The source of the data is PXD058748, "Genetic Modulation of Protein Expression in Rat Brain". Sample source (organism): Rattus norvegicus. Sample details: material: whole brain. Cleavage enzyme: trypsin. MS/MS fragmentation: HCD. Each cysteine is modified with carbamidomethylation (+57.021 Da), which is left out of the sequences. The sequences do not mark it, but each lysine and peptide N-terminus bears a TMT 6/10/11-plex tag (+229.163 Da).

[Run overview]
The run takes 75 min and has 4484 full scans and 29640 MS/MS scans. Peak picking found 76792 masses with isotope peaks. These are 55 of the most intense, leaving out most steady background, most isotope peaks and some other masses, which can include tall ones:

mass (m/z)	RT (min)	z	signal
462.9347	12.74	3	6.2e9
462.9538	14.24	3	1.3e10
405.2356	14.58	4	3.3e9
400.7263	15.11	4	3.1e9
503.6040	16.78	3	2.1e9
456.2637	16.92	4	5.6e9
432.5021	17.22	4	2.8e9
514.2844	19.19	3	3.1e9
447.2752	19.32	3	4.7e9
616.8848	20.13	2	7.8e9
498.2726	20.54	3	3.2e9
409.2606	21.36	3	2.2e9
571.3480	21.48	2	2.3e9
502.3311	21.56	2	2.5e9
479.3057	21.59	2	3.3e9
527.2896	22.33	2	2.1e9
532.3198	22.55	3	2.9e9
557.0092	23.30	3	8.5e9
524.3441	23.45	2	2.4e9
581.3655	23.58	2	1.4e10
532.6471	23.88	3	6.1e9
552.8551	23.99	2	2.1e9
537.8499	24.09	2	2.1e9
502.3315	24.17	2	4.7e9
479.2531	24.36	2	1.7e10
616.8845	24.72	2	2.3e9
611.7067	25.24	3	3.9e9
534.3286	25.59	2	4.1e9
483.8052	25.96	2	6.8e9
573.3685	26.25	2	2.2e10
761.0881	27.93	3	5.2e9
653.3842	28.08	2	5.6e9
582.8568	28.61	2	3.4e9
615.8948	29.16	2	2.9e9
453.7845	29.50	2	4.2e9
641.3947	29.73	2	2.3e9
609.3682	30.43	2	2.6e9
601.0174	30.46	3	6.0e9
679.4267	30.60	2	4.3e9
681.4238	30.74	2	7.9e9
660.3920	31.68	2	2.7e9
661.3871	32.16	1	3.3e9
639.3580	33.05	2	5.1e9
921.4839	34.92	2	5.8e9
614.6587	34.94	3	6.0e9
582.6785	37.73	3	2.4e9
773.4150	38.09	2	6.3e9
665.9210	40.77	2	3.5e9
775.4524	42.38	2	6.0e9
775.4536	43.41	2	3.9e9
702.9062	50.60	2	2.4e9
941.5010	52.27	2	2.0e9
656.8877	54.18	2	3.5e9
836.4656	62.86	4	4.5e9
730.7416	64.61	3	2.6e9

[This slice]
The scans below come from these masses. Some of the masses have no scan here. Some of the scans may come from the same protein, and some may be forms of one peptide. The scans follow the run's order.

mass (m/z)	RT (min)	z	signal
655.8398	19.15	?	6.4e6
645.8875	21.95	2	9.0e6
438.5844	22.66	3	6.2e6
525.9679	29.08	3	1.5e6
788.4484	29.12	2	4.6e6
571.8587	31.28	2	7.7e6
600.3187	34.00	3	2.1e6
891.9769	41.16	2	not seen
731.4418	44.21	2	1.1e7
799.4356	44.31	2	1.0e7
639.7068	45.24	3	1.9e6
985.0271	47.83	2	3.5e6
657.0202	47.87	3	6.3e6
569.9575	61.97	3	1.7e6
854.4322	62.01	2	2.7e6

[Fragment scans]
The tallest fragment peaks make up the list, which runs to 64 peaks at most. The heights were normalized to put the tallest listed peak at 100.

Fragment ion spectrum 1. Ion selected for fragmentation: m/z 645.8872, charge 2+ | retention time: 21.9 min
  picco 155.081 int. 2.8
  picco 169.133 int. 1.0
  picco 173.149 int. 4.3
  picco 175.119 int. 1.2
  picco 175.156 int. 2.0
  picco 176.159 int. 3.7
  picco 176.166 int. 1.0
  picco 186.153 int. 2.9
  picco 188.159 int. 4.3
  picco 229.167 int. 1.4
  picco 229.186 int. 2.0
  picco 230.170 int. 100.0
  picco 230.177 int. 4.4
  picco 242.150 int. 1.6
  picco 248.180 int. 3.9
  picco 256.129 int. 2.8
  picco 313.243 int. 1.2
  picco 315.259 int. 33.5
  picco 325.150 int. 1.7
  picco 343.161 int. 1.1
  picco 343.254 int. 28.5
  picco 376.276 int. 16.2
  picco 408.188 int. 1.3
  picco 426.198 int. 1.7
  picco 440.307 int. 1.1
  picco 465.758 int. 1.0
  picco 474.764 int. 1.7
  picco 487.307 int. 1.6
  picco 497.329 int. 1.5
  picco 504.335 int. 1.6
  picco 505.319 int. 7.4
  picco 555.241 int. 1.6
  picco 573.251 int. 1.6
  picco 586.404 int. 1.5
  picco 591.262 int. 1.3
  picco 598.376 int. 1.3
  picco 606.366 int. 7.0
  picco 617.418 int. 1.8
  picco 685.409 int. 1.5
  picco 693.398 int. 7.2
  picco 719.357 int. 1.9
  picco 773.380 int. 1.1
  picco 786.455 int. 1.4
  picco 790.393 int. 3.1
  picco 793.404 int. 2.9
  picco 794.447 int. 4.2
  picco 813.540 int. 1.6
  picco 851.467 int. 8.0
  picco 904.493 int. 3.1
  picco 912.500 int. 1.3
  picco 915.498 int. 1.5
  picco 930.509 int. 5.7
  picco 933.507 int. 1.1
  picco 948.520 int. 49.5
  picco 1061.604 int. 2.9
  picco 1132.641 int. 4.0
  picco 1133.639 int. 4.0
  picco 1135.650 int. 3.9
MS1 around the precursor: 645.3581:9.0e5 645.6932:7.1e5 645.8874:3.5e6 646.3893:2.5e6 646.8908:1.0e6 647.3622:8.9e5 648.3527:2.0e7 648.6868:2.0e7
Interpreted peaks: cleaved tag 230.170, y_7 948.520, a_1 315.259, b_1 343.254, y_1 376.276, y_6 851.467, y_2 505.319, y_4 693.398, y_3 606.366, y_7-H2O 930.509, y_5 794.447, internal PGT 256.129, internal PG 155.081, y_7(2+) 474.764, y_2-H2O 487.307, internal PGTSTE 573.251, b_5 685.409, b_7 915.498, b_3 497.329, b_6 786.455, b_4 598.376, internal PGTS 343.161, b_2 440.307, y_7-H2O(2+) 465.758
Top hit: LPGTSTEK
Chance of being right: 0.99

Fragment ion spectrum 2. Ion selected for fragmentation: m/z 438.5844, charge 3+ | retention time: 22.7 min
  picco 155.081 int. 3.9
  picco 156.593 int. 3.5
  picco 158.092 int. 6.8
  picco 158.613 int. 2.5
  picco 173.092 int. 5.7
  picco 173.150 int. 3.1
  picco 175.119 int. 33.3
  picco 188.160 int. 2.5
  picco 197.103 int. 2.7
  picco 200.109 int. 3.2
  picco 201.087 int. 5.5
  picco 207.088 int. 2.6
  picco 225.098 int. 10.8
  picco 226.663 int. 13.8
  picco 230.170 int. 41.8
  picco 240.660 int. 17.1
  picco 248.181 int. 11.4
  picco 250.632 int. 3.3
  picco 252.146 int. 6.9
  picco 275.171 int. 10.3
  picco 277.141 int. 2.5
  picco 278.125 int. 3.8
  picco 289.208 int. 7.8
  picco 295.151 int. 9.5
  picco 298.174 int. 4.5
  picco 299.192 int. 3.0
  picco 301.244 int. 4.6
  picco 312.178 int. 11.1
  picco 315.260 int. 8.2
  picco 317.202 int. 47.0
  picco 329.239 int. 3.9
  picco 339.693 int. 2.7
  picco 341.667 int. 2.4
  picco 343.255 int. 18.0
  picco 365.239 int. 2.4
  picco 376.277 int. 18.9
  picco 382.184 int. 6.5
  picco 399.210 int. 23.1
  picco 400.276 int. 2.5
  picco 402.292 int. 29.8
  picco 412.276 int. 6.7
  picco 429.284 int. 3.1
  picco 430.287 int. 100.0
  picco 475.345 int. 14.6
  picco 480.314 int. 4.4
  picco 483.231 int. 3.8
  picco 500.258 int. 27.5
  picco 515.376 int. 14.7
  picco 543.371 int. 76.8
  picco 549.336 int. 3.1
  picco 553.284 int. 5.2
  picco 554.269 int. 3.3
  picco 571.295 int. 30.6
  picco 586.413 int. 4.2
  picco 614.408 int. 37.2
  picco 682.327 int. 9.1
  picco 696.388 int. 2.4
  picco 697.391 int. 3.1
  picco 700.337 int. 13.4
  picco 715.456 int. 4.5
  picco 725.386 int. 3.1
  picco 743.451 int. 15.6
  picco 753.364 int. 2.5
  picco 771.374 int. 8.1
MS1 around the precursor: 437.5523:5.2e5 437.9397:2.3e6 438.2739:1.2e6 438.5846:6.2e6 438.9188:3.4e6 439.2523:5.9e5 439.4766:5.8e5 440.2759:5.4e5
Interpreted peaks: b_2 430.287, b_3 543.371, b_1 317.202, cleaved tag 230.170, b_4 614.408, y_1 175.119, y_5 571.295, a_2 402.292, y_4 500.258, y_3 399.210, b_5 743.451, a_3 515.376, y_6 700.337, y_2 312.178, internal SH 225.098, y_2-NH3 295.151, y_6-H2O 682.327, y_7 771.374, a_1 289.208, y_1-NH3 158.092, b_2-H2O 412.276, y_3-NH3 382.184, internal AT 173.092, internal AE 201.087, y_5-H2O 553.284, a_5 715.456, a_4 586.413, internal AT-H2O 155.081, y_4-NH3 483.231, y_2(2+) 156.593, y_5-NH3 554.269, y_4(2+) 250.632, y_3(2+) 200.109, internal SH-CO 197.103, internal SH-H2O 207.088, y_7-H2O 753.364, y_6-H2O(2+) 341.667
Top hit: SLLAEATSHR
Chance of being right: 0.99

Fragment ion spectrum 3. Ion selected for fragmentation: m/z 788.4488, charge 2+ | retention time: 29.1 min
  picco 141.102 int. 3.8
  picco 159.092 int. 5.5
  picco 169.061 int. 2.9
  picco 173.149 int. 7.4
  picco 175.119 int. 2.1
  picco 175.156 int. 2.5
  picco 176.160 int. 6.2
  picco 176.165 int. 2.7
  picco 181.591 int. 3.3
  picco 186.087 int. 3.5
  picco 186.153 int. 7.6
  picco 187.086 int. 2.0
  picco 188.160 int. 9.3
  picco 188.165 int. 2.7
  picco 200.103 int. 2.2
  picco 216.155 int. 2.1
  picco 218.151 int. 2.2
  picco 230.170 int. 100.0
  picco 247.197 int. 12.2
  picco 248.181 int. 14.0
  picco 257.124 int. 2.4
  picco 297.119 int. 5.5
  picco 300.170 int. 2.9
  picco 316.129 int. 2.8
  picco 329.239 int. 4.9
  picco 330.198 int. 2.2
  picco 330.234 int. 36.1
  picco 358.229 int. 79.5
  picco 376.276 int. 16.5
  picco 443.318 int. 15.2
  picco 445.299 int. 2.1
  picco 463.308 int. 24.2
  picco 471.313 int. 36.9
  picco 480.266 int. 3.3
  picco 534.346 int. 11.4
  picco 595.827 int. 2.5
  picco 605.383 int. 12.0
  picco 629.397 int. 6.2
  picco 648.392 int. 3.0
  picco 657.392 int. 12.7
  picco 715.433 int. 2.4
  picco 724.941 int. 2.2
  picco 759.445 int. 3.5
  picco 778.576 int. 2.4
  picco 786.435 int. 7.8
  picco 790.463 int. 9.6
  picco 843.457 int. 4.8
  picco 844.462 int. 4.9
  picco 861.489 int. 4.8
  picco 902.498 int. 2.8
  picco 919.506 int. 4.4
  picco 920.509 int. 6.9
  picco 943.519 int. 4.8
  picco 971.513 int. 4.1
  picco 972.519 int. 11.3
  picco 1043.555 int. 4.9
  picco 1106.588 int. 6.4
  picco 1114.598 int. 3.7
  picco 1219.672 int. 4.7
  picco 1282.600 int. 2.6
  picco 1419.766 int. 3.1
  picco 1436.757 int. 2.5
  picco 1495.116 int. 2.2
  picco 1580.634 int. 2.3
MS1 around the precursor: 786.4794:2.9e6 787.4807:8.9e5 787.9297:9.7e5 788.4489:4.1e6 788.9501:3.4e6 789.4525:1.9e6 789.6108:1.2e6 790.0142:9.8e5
Interpreted peaks: cleaved tag 230.170, b_1 358.229, b_2 471.313, a_1 330.234, y_2 463.308, y_1 376.276, a_2 443.318, b_3 657.392, y_4 605.383, y_3 534.346, y_6 790.463, b_4 786.435, a_3 629.397, imm W 159.092, b_5+i 844.462, b_5 843.457, a_6 943.519, y_7 919.506, b_6 971.513, internal GQ 186.087, internal LW 300.170, internal WE 316.129, y_5-H2O 715.433, internal GQA 257.124, internal QA 200.103, y_2-H2O 445.299
Top hit: QLWEGQAASK
Chance of being right: 0.99

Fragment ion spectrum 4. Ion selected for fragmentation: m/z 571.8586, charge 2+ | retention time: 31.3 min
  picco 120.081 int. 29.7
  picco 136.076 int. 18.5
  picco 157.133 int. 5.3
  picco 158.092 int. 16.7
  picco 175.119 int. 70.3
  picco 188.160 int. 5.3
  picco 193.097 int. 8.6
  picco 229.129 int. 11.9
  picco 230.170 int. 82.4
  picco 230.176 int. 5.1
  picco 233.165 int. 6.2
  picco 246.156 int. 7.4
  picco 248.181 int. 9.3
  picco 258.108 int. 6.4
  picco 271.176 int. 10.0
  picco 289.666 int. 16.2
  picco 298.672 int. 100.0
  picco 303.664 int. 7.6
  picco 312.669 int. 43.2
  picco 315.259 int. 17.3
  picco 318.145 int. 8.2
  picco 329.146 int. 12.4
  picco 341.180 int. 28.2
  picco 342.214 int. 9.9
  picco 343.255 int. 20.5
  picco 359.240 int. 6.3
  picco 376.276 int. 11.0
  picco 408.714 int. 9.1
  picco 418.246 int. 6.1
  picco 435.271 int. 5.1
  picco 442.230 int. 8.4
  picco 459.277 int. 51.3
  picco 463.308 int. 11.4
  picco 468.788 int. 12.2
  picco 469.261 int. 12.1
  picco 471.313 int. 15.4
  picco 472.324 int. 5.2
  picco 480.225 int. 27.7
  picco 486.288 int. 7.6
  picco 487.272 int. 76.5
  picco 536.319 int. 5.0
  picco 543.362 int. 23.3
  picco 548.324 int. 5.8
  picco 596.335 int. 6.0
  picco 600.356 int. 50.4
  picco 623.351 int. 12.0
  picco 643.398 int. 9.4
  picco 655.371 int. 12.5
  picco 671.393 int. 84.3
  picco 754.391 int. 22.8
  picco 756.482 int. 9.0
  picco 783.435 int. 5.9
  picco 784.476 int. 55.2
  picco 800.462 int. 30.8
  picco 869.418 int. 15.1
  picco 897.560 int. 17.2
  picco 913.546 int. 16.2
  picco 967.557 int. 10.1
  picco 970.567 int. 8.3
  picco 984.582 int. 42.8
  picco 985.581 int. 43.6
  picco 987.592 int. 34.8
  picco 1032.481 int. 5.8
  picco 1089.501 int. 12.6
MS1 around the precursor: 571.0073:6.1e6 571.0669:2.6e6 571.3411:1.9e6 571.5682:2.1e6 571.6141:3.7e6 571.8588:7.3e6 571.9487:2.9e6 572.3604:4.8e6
Interpreted peaks: b_4 671.393, cleaved tag 230.170, y_1 175.119, b_5 784.476, b_3 600.356, y_7 800.462, y_5 543.362, b_1 343.255, a_1 315.259, b_6 897.560, y_1-NH3 158.092, b_2 471.313, y_6-NH3 655.371, internal QEA 329.146, y_2-NH3 229.129, y_3-NH3 342.214, a_4 643.398, a_5 756.482, internal QEAI 442.230, y_2 246.156, y_3 359.240, y_7-NH3 783.435, y_4 472.324
Top hit: IQEAILAR
Chance of being right: 0.99

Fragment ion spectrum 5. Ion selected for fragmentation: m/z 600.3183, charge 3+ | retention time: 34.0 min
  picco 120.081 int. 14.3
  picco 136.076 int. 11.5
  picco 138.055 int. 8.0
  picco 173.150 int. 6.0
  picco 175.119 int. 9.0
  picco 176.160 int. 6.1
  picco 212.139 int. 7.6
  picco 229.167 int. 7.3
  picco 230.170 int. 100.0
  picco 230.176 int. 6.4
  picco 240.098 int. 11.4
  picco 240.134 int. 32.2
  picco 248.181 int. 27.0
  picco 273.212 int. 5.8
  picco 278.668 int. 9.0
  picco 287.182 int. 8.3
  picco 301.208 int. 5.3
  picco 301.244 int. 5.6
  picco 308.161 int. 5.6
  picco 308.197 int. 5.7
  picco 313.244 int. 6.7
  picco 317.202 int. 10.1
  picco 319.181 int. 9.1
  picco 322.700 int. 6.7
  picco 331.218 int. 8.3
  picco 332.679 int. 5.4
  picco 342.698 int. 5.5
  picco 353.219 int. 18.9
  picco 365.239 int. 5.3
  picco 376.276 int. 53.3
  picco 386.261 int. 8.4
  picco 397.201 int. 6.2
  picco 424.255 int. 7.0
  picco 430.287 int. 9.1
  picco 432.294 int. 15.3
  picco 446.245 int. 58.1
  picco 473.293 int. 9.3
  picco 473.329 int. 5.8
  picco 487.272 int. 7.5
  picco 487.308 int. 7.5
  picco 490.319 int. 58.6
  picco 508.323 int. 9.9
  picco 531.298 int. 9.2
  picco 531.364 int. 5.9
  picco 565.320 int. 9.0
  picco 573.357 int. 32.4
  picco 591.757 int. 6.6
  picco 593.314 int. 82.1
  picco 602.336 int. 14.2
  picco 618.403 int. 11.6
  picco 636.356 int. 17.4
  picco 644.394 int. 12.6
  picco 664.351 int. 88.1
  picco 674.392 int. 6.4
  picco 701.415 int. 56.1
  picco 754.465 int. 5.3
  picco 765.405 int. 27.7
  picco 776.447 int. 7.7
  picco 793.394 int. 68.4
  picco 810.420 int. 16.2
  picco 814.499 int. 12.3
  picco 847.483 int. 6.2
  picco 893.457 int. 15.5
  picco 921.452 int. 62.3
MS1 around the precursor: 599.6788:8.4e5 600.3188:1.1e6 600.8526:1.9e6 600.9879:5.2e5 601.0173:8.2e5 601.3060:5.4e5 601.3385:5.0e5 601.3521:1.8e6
Interpreted peaks: cleaved tag 230.170, b_4 664.351, b_3 593.314, b_5 793.394, b_6 921.452, y_2 490.319, b_2 446.245, y_5-CH4SO 701.415, y_1 376.276, y_3-CH4SO 573.357, a_4 636.356, a_6 893.457, imm F 120.081, y_4-CH4SO 644.394, y_6-CH4SO 814.499, y_2-NH3 473.293, y_3(2+) 319.181, a_3 565.320, b_1 331.218, y_3-CH4SO(2+) 287.182
Top hit: TDFAEQLGAM[Oxidation]NK
Chance of being right: 0.99

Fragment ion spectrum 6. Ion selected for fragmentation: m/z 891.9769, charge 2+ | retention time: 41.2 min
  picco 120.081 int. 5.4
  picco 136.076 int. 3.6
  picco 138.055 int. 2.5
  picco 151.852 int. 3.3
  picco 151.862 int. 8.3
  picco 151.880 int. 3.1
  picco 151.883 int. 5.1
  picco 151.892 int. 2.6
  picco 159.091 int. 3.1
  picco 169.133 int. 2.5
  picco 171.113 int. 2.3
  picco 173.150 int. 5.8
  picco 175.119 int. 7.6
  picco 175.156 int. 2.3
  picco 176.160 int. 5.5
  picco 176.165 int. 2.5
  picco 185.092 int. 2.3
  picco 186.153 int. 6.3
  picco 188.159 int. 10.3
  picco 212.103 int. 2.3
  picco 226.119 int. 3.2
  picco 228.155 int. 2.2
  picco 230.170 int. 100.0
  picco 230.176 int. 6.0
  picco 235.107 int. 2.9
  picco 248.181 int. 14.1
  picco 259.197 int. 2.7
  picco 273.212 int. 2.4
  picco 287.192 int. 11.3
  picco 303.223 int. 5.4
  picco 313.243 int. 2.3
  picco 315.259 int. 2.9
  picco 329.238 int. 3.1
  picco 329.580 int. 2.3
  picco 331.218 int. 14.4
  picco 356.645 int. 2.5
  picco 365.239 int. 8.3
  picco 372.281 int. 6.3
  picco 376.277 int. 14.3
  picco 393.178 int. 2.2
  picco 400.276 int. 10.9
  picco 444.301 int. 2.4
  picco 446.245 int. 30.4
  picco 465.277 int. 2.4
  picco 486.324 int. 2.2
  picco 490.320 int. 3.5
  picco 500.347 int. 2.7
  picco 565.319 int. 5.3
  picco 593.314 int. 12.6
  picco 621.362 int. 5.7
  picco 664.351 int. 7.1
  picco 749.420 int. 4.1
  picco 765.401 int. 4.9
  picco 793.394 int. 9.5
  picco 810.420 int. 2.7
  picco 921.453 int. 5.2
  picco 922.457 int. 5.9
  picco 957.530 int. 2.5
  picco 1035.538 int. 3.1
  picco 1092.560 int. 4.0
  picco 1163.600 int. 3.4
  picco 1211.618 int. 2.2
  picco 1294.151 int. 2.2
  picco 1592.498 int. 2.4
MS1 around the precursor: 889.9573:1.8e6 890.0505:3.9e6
Against scan 5, this peptide measures about 15.99 Da lighter. Shared peaks include scan 5's b_1, b_2, b_3, b_4, b_5, b_6, y_1 and y_2.
Interpreted peaks: cleaved tag 230.170, b_2 446.245, b_1 331.218, y_1 376.277, b_3 593.314, b_5 793.394, b_4 664.351, b_6+i 922.457, y_3 621.362, a_1 303.223, imm F 120.081, a_3 565.319, b_6 921.453, a_5 765.401, y_5 749.420, y_2 490.320
Top hit: TDFAEQLGAMNK
Chance of being right: 0.99

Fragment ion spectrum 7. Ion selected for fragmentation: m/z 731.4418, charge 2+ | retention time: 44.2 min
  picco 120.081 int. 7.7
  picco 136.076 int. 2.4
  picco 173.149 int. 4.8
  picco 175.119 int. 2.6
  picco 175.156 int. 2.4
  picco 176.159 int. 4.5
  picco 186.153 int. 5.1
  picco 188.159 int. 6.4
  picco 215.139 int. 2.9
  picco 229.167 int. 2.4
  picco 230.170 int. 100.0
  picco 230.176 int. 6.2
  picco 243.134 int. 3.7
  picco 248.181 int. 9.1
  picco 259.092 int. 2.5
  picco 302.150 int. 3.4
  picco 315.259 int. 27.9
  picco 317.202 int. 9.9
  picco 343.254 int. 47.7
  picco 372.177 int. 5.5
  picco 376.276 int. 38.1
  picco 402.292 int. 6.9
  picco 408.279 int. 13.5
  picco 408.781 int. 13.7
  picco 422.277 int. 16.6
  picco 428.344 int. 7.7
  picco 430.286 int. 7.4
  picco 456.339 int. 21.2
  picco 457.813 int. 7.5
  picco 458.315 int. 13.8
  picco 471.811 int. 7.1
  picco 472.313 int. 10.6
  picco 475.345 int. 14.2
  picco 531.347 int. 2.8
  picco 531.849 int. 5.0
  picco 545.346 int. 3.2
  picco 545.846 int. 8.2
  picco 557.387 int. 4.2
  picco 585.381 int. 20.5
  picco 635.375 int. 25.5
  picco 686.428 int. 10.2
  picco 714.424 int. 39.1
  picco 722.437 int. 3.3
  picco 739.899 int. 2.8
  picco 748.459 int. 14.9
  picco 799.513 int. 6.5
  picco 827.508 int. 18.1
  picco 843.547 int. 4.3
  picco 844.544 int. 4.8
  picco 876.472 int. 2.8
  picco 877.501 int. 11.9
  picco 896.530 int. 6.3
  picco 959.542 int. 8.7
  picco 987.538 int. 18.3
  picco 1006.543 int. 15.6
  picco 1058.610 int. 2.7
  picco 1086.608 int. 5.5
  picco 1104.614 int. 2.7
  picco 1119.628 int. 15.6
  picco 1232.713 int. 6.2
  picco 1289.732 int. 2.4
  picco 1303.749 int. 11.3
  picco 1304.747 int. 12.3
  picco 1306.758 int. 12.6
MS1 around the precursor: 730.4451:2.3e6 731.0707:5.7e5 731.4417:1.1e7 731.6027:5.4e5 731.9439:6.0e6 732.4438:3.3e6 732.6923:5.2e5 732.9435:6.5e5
Interpreted peaks: cleaved tag 230.170, b_1 343.254, b_4 714.424, y_1 376.276, a_1 315.259, y_3 635.375, b_2 456.339, b_3 585.381, b_6 987.538, b_5 827.508, y_6 1006.543, y_7 1119.628, y_4 748.459, y_2 475.345, y_2-NH3 458.315, y_5 877.501, a_4 686.428, a_6 959.542, a_2 428.344, a_5 799.513, b_7 1086.608, internal IEE 372.177, a_3 557.387, internal IE 243.134, prec-H2O(2+) 722.437, internal IE-CO 215.139, a_7 1058.610, internal EE 259.092
Top hit: LIEELCVK
Chance of being right: 0.99

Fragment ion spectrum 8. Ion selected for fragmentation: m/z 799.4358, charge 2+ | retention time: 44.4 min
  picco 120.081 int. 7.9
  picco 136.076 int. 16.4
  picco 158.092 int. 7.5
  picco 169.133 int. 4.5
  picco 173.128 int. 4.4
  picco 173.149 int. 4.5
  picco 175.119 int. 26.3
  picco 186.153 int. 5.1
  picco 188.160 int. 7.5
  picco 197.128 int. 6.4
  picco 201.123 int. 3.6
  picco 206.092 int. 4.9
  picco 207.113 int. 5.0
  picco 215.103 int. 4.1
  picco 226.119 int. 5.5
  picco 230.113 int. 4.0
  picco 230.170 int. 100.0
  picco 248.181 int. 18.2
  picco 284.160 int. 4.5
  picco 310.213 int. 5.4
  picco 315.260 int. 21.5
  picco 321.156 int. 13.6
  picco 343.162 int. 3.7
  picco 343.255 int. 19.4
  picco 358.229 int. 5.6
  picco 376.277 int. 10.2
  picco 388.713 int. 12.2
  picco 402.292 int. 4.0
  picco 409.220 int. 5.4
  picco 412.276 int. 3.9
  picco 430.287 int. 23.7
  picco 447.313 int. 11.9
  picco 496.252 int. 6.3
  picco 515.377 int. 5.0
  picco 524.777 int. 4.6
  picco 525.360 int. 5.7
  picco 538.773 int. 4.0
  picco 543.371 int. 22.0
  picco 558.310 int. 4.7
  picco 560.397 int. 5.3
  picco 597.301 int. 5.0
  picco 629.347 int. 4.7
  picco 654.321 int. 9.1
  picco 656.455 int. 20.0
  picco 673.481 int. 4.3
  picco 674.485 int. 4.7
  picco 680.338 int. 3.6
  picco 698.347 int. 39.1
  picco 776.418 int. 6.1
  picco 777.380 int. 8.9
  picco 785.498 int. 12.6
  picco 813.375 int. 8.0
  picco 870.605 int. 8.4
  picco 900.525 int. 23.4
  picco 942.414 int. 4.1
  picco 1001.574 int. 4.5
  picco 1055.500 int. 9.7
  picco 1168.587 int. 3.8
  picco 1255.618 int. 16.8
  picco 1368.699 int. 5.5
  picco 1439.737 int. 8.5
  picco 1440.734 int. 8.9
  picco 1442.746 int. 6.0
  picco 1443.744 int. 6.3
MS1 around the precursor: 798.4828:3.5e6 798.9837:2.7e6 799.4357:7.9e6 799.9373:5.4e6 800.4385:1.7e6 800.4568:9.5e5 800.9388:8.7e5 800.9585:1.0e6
Interpreted peaks: cleaved tag 230.170, y_6 698.347, y_1 175.119, b_2 430.287, b_6 900.525, b_3 543.371, a_1 315.260, b_4 656.455, b_1 343.255, y_11 1255.618, imm Y 136.076, y_2-NH3 321.156, b_5 785.498, y_9 1055.500, y_7 813.375, y_1-NH3 158.092, y_4 496.252, b_3-H2O 525.360, y_3 409.220, y_5 597.301, a_3 515.377, b_7 1001.574, internal SL-CO 173.128, y_8 942.414, a_2 402.292, b_2-H2O 412.276, y_10 1168.587, internal SL 201.123, y_6-H2O 680.338
Top hit: ISLLEDTTSAYR
Chance of being right: 0.99

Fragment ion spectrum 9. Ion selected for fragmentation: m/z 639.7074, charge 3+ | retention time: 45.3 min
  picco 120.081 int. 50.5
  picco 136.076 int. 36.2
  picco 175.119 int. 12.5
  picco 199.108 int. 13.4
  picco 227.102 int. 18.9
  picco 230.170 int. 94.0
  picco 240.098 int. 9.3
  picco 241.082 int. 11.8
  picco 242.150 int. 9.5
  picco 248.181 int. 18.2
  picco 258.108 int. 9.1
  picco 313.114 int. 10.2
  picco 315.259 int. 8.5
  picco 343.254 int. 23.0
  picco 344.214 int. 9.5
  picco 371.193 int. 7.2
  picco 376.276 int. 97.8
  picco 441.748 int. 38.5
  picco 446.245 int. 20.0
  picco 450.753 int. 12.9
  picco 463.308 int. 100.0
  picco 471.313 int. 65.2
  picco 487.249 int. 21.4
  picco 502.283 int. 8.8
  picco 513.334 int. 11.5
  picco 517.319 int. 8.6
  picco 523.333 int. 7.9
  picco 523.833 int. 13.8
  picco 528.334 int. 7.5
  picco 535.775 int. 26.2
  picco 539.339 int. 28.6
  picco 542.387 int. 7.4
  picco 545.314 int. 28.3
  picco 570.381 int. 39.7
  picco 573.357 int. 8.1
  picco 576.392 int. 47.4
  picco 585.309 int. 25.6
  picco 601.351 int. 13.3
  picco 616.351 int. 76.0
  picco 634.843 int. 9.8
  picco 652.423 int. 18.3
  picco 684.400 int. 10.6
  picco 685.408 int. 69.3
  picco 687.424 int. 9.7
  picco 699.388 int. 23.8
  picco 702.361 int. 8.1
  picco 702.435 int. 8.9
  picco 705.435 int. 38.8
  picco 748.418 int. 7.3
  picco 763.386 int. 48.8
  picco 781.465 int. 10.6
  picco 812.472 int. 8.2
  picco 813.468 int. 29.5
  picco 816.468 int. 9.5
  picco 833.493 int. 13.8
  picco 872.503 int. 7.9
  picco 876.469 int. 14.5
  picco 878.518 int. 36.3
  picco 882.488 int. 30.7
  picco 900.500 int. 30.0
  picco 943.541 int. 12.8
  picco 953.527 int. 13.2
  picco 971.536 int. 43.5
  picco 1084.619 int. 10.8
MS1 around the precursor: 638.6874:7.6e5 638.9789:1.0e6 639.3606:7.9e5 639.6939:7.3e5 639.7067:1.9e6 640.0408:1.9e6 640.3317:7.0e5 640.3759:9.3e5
Interpreted peaks: y_2 463.308, y_1 376.276, cleaved tag 230.170, b_4 685.408, b_2 471.313, y_3 576.392, b_7 971.536, b_3 570.381, y_4 705.435, b_6-H2O 882.488, b_6 900.500, b_5 813.468, b_1 343.254, y_5 833.493, b_7-H2O 953.527, a_7 943.541, b_8 1084.619, y_4-H2O 687.424, y_4-H2O(2+) 344.214, y_5-NH3 816.468, internal LQ 242.150, internal QE-H2O 240.098, internal QE 258.108, a_1 315.259, a_6 872.503, a_3 542.387, internal LQE 371.193
Top hit: LQVDQSALQELSK
Chance of being right: 0.99

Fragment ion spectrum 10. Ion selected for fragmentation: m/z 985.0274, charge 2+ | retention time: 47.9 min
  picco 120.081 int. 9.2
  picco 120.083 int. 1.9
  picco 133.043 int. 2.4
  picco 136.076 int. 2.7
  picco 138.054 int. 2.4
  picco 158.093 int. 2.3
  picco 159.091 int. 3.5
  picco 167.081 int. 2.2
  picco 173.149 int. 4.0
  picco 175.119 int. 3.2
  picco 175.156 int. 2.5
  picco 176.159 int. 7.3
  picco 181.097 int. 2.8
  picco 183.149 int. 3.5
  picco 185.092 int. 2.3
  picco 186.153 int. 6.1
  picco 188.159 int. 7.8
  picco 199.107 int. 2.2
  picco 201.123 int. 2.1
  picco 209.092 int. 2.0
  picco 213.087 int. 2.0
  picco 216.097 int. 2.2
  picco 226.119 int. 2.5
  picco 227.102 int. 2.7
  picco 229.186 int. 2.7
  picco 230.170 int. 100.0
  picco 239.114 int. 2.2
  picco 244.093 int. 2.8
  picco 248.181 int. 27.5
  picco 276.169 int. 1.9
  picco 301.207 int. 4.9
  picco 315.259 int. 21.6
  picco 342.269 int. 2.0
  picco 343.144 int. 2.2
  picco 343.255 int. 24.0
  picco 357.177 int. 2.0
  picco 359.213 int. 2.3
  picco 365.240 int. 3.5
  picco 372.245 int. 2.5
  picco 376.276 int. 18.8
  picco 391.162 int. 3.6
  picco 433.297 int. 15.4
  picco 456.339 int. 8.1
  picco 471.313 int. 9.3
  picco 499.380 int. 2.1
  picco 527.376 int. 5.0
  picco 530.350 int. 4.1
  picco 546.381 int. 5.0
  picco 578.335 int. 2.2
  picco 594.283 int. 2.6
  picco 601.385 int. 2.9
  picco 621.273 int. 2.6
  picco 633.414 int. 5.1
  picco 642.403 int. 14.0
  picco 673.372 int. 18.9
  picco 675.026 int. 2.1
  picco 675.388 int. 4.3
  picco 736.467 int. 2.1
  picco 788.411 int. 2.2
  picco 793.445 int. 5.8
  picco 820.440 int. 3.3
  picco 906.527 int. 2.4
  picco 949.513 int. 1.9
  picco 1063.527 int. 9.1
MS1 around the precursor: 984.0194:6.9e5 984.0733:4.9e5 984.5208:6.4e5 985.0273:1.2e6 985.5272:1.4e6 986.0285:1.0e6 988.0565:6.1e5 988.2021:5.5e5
Interpreted peaks: cleaved tag 230.170, b_1 343.255, a_1 315.259, b_4 673.372, y_1 376.276, y_2 433.297, b_2 471.313, imm F 120.081, b_7 1063.527, y_5 793.445, y_4 633.414, y_3 546.381, a_3 530.350, internal DFQ 391.162, b_5 820.440, imm C(cam) 133.043, y_6 906.527, internal QDL 357.177
Top hit: LQSDFQDLCSIGK
Chance of being right: 0.99

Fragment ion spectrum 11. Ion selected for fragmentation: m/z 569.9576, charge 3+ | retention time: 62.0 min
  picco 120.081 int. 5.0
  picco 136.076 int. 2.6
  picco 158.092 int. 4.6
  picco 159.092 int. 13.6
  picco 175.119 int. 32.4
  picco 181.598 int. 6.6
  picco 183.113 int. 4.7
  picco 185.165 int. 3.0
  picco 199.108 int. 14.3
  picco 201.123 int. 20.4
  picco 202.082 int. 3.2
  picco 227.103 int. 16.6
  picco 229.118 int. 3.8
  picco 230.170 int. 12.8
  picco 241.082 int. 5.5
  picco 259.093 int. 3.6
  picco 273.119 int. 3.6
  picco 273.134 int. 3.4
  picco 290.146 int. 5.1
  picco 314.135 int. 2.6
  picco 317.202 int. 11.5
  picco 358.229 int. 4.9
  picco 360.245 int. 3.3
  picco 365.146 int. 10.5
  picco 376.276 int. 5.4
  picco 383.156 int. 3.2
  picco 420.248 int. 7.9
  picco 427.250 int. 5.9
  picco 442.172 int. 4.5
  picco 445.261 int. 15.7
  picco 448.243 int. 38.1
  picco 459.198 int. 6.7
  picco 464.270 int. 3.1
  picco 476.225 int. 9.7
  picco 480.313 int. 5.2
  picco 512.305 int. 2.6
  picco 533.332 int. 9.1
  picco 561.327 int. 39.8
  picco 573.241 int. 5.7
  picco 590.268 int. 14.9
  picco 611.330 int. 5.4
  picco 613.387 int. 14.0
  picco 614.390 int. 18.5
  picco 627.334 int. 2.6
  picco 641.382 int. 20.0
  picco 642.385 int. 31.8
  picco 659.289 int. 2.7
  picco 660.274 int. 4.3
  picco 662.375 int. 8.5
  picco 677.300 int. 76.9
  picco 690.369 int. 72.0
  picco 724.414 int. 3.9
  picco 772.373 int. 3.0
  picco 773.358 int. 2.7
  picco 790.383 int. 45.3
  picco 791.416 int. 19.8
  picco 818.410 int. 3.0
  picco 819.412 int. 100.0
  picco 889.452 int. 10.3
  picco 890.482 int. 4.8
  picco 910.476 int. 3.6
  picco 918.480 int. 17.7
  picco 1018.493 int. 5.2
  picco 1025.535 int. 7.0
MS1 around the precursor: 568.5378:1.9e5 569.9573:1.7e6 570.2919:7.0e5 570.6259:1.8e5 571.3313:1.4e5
Interpreted peaks: b_5 819.412, y_5 677.300, b_4 690.369, y_6 790.383, b_3 561.327, b_2 448.243, y_1 175.119, internal IS 201.123, a_5 791.416, b_6 918.480, y_4 590.268, imm W 159.092, cleaved tag 230.170, b_1 317.202, y_7 889.452, y_3 476.225, a_3 533.332, a_4 662.375, a_2 420.248, y_3-NH3 459.198, y_4-NH3 573.241, internal EE-H2O 241.082, y_8 1018.493, y_2 290.146, a_6 890.482, internal IS-H2O 183.113, y_1-NH3 158.092, y_5-NH3 660.274, internal EV 229.118, internal EE 259.093, y_2-NH3 273.119, internal SN 202.082, y_6-H2O 772.373, y_5-H2O 659.289, y_6-NH3 773.358
Top hit: SMLEEVISNWDR
Chance of being right: 0.99

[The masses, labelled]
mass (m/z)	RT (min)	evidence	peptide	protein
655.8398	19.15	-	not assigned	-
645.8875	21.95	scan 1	LPGTSTEK	Syne1
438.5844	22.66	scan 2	SLLAEATSHR	Syne1
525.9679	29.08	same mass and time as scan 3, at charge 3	QLWEGQAASK	Syne1
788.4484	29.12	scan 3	QLWEGQAASK	Syne1
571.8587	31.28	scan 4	IQEAILAR	Syne1
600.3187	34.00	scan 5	TDFAEQLGAM[Oxidation]NK	Syne1
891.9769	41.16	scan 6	TDFAEQLGAMNK	Syne1
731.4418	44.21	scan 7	LIEELCVK	Syne1
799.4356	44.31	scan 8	ISLLEDTTSAYR	Syne1
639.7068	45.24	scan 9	LQVDQSALQELSK	Syne1
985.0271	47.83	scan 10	LQSDFQDLCSIGK	Syne1
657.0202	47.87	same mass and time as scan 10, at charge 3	LQSDFQDLCSIGK	Syne1
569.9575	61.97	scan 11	SMLEEVISNWDR	Syne1
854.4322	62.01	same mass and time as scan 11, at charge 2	SMLEEVISNWDR	Syne1

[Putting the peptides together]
- Scans 1, 2, 3, 4, 5, 6, 7, 8, 9, 10 and 11: 10 peptides of Spectrin repeat containing nuclear envelope protein 1 (Syne1, A0ABK0LEP2). These scans cover residues 596-607, 1070-1077, 3227-3236, 3887-3899, 4654-4661, 4758-4769, 5222-5229, 5350-5359, 6553-6565 and 6993-7004 of its 8820 residues.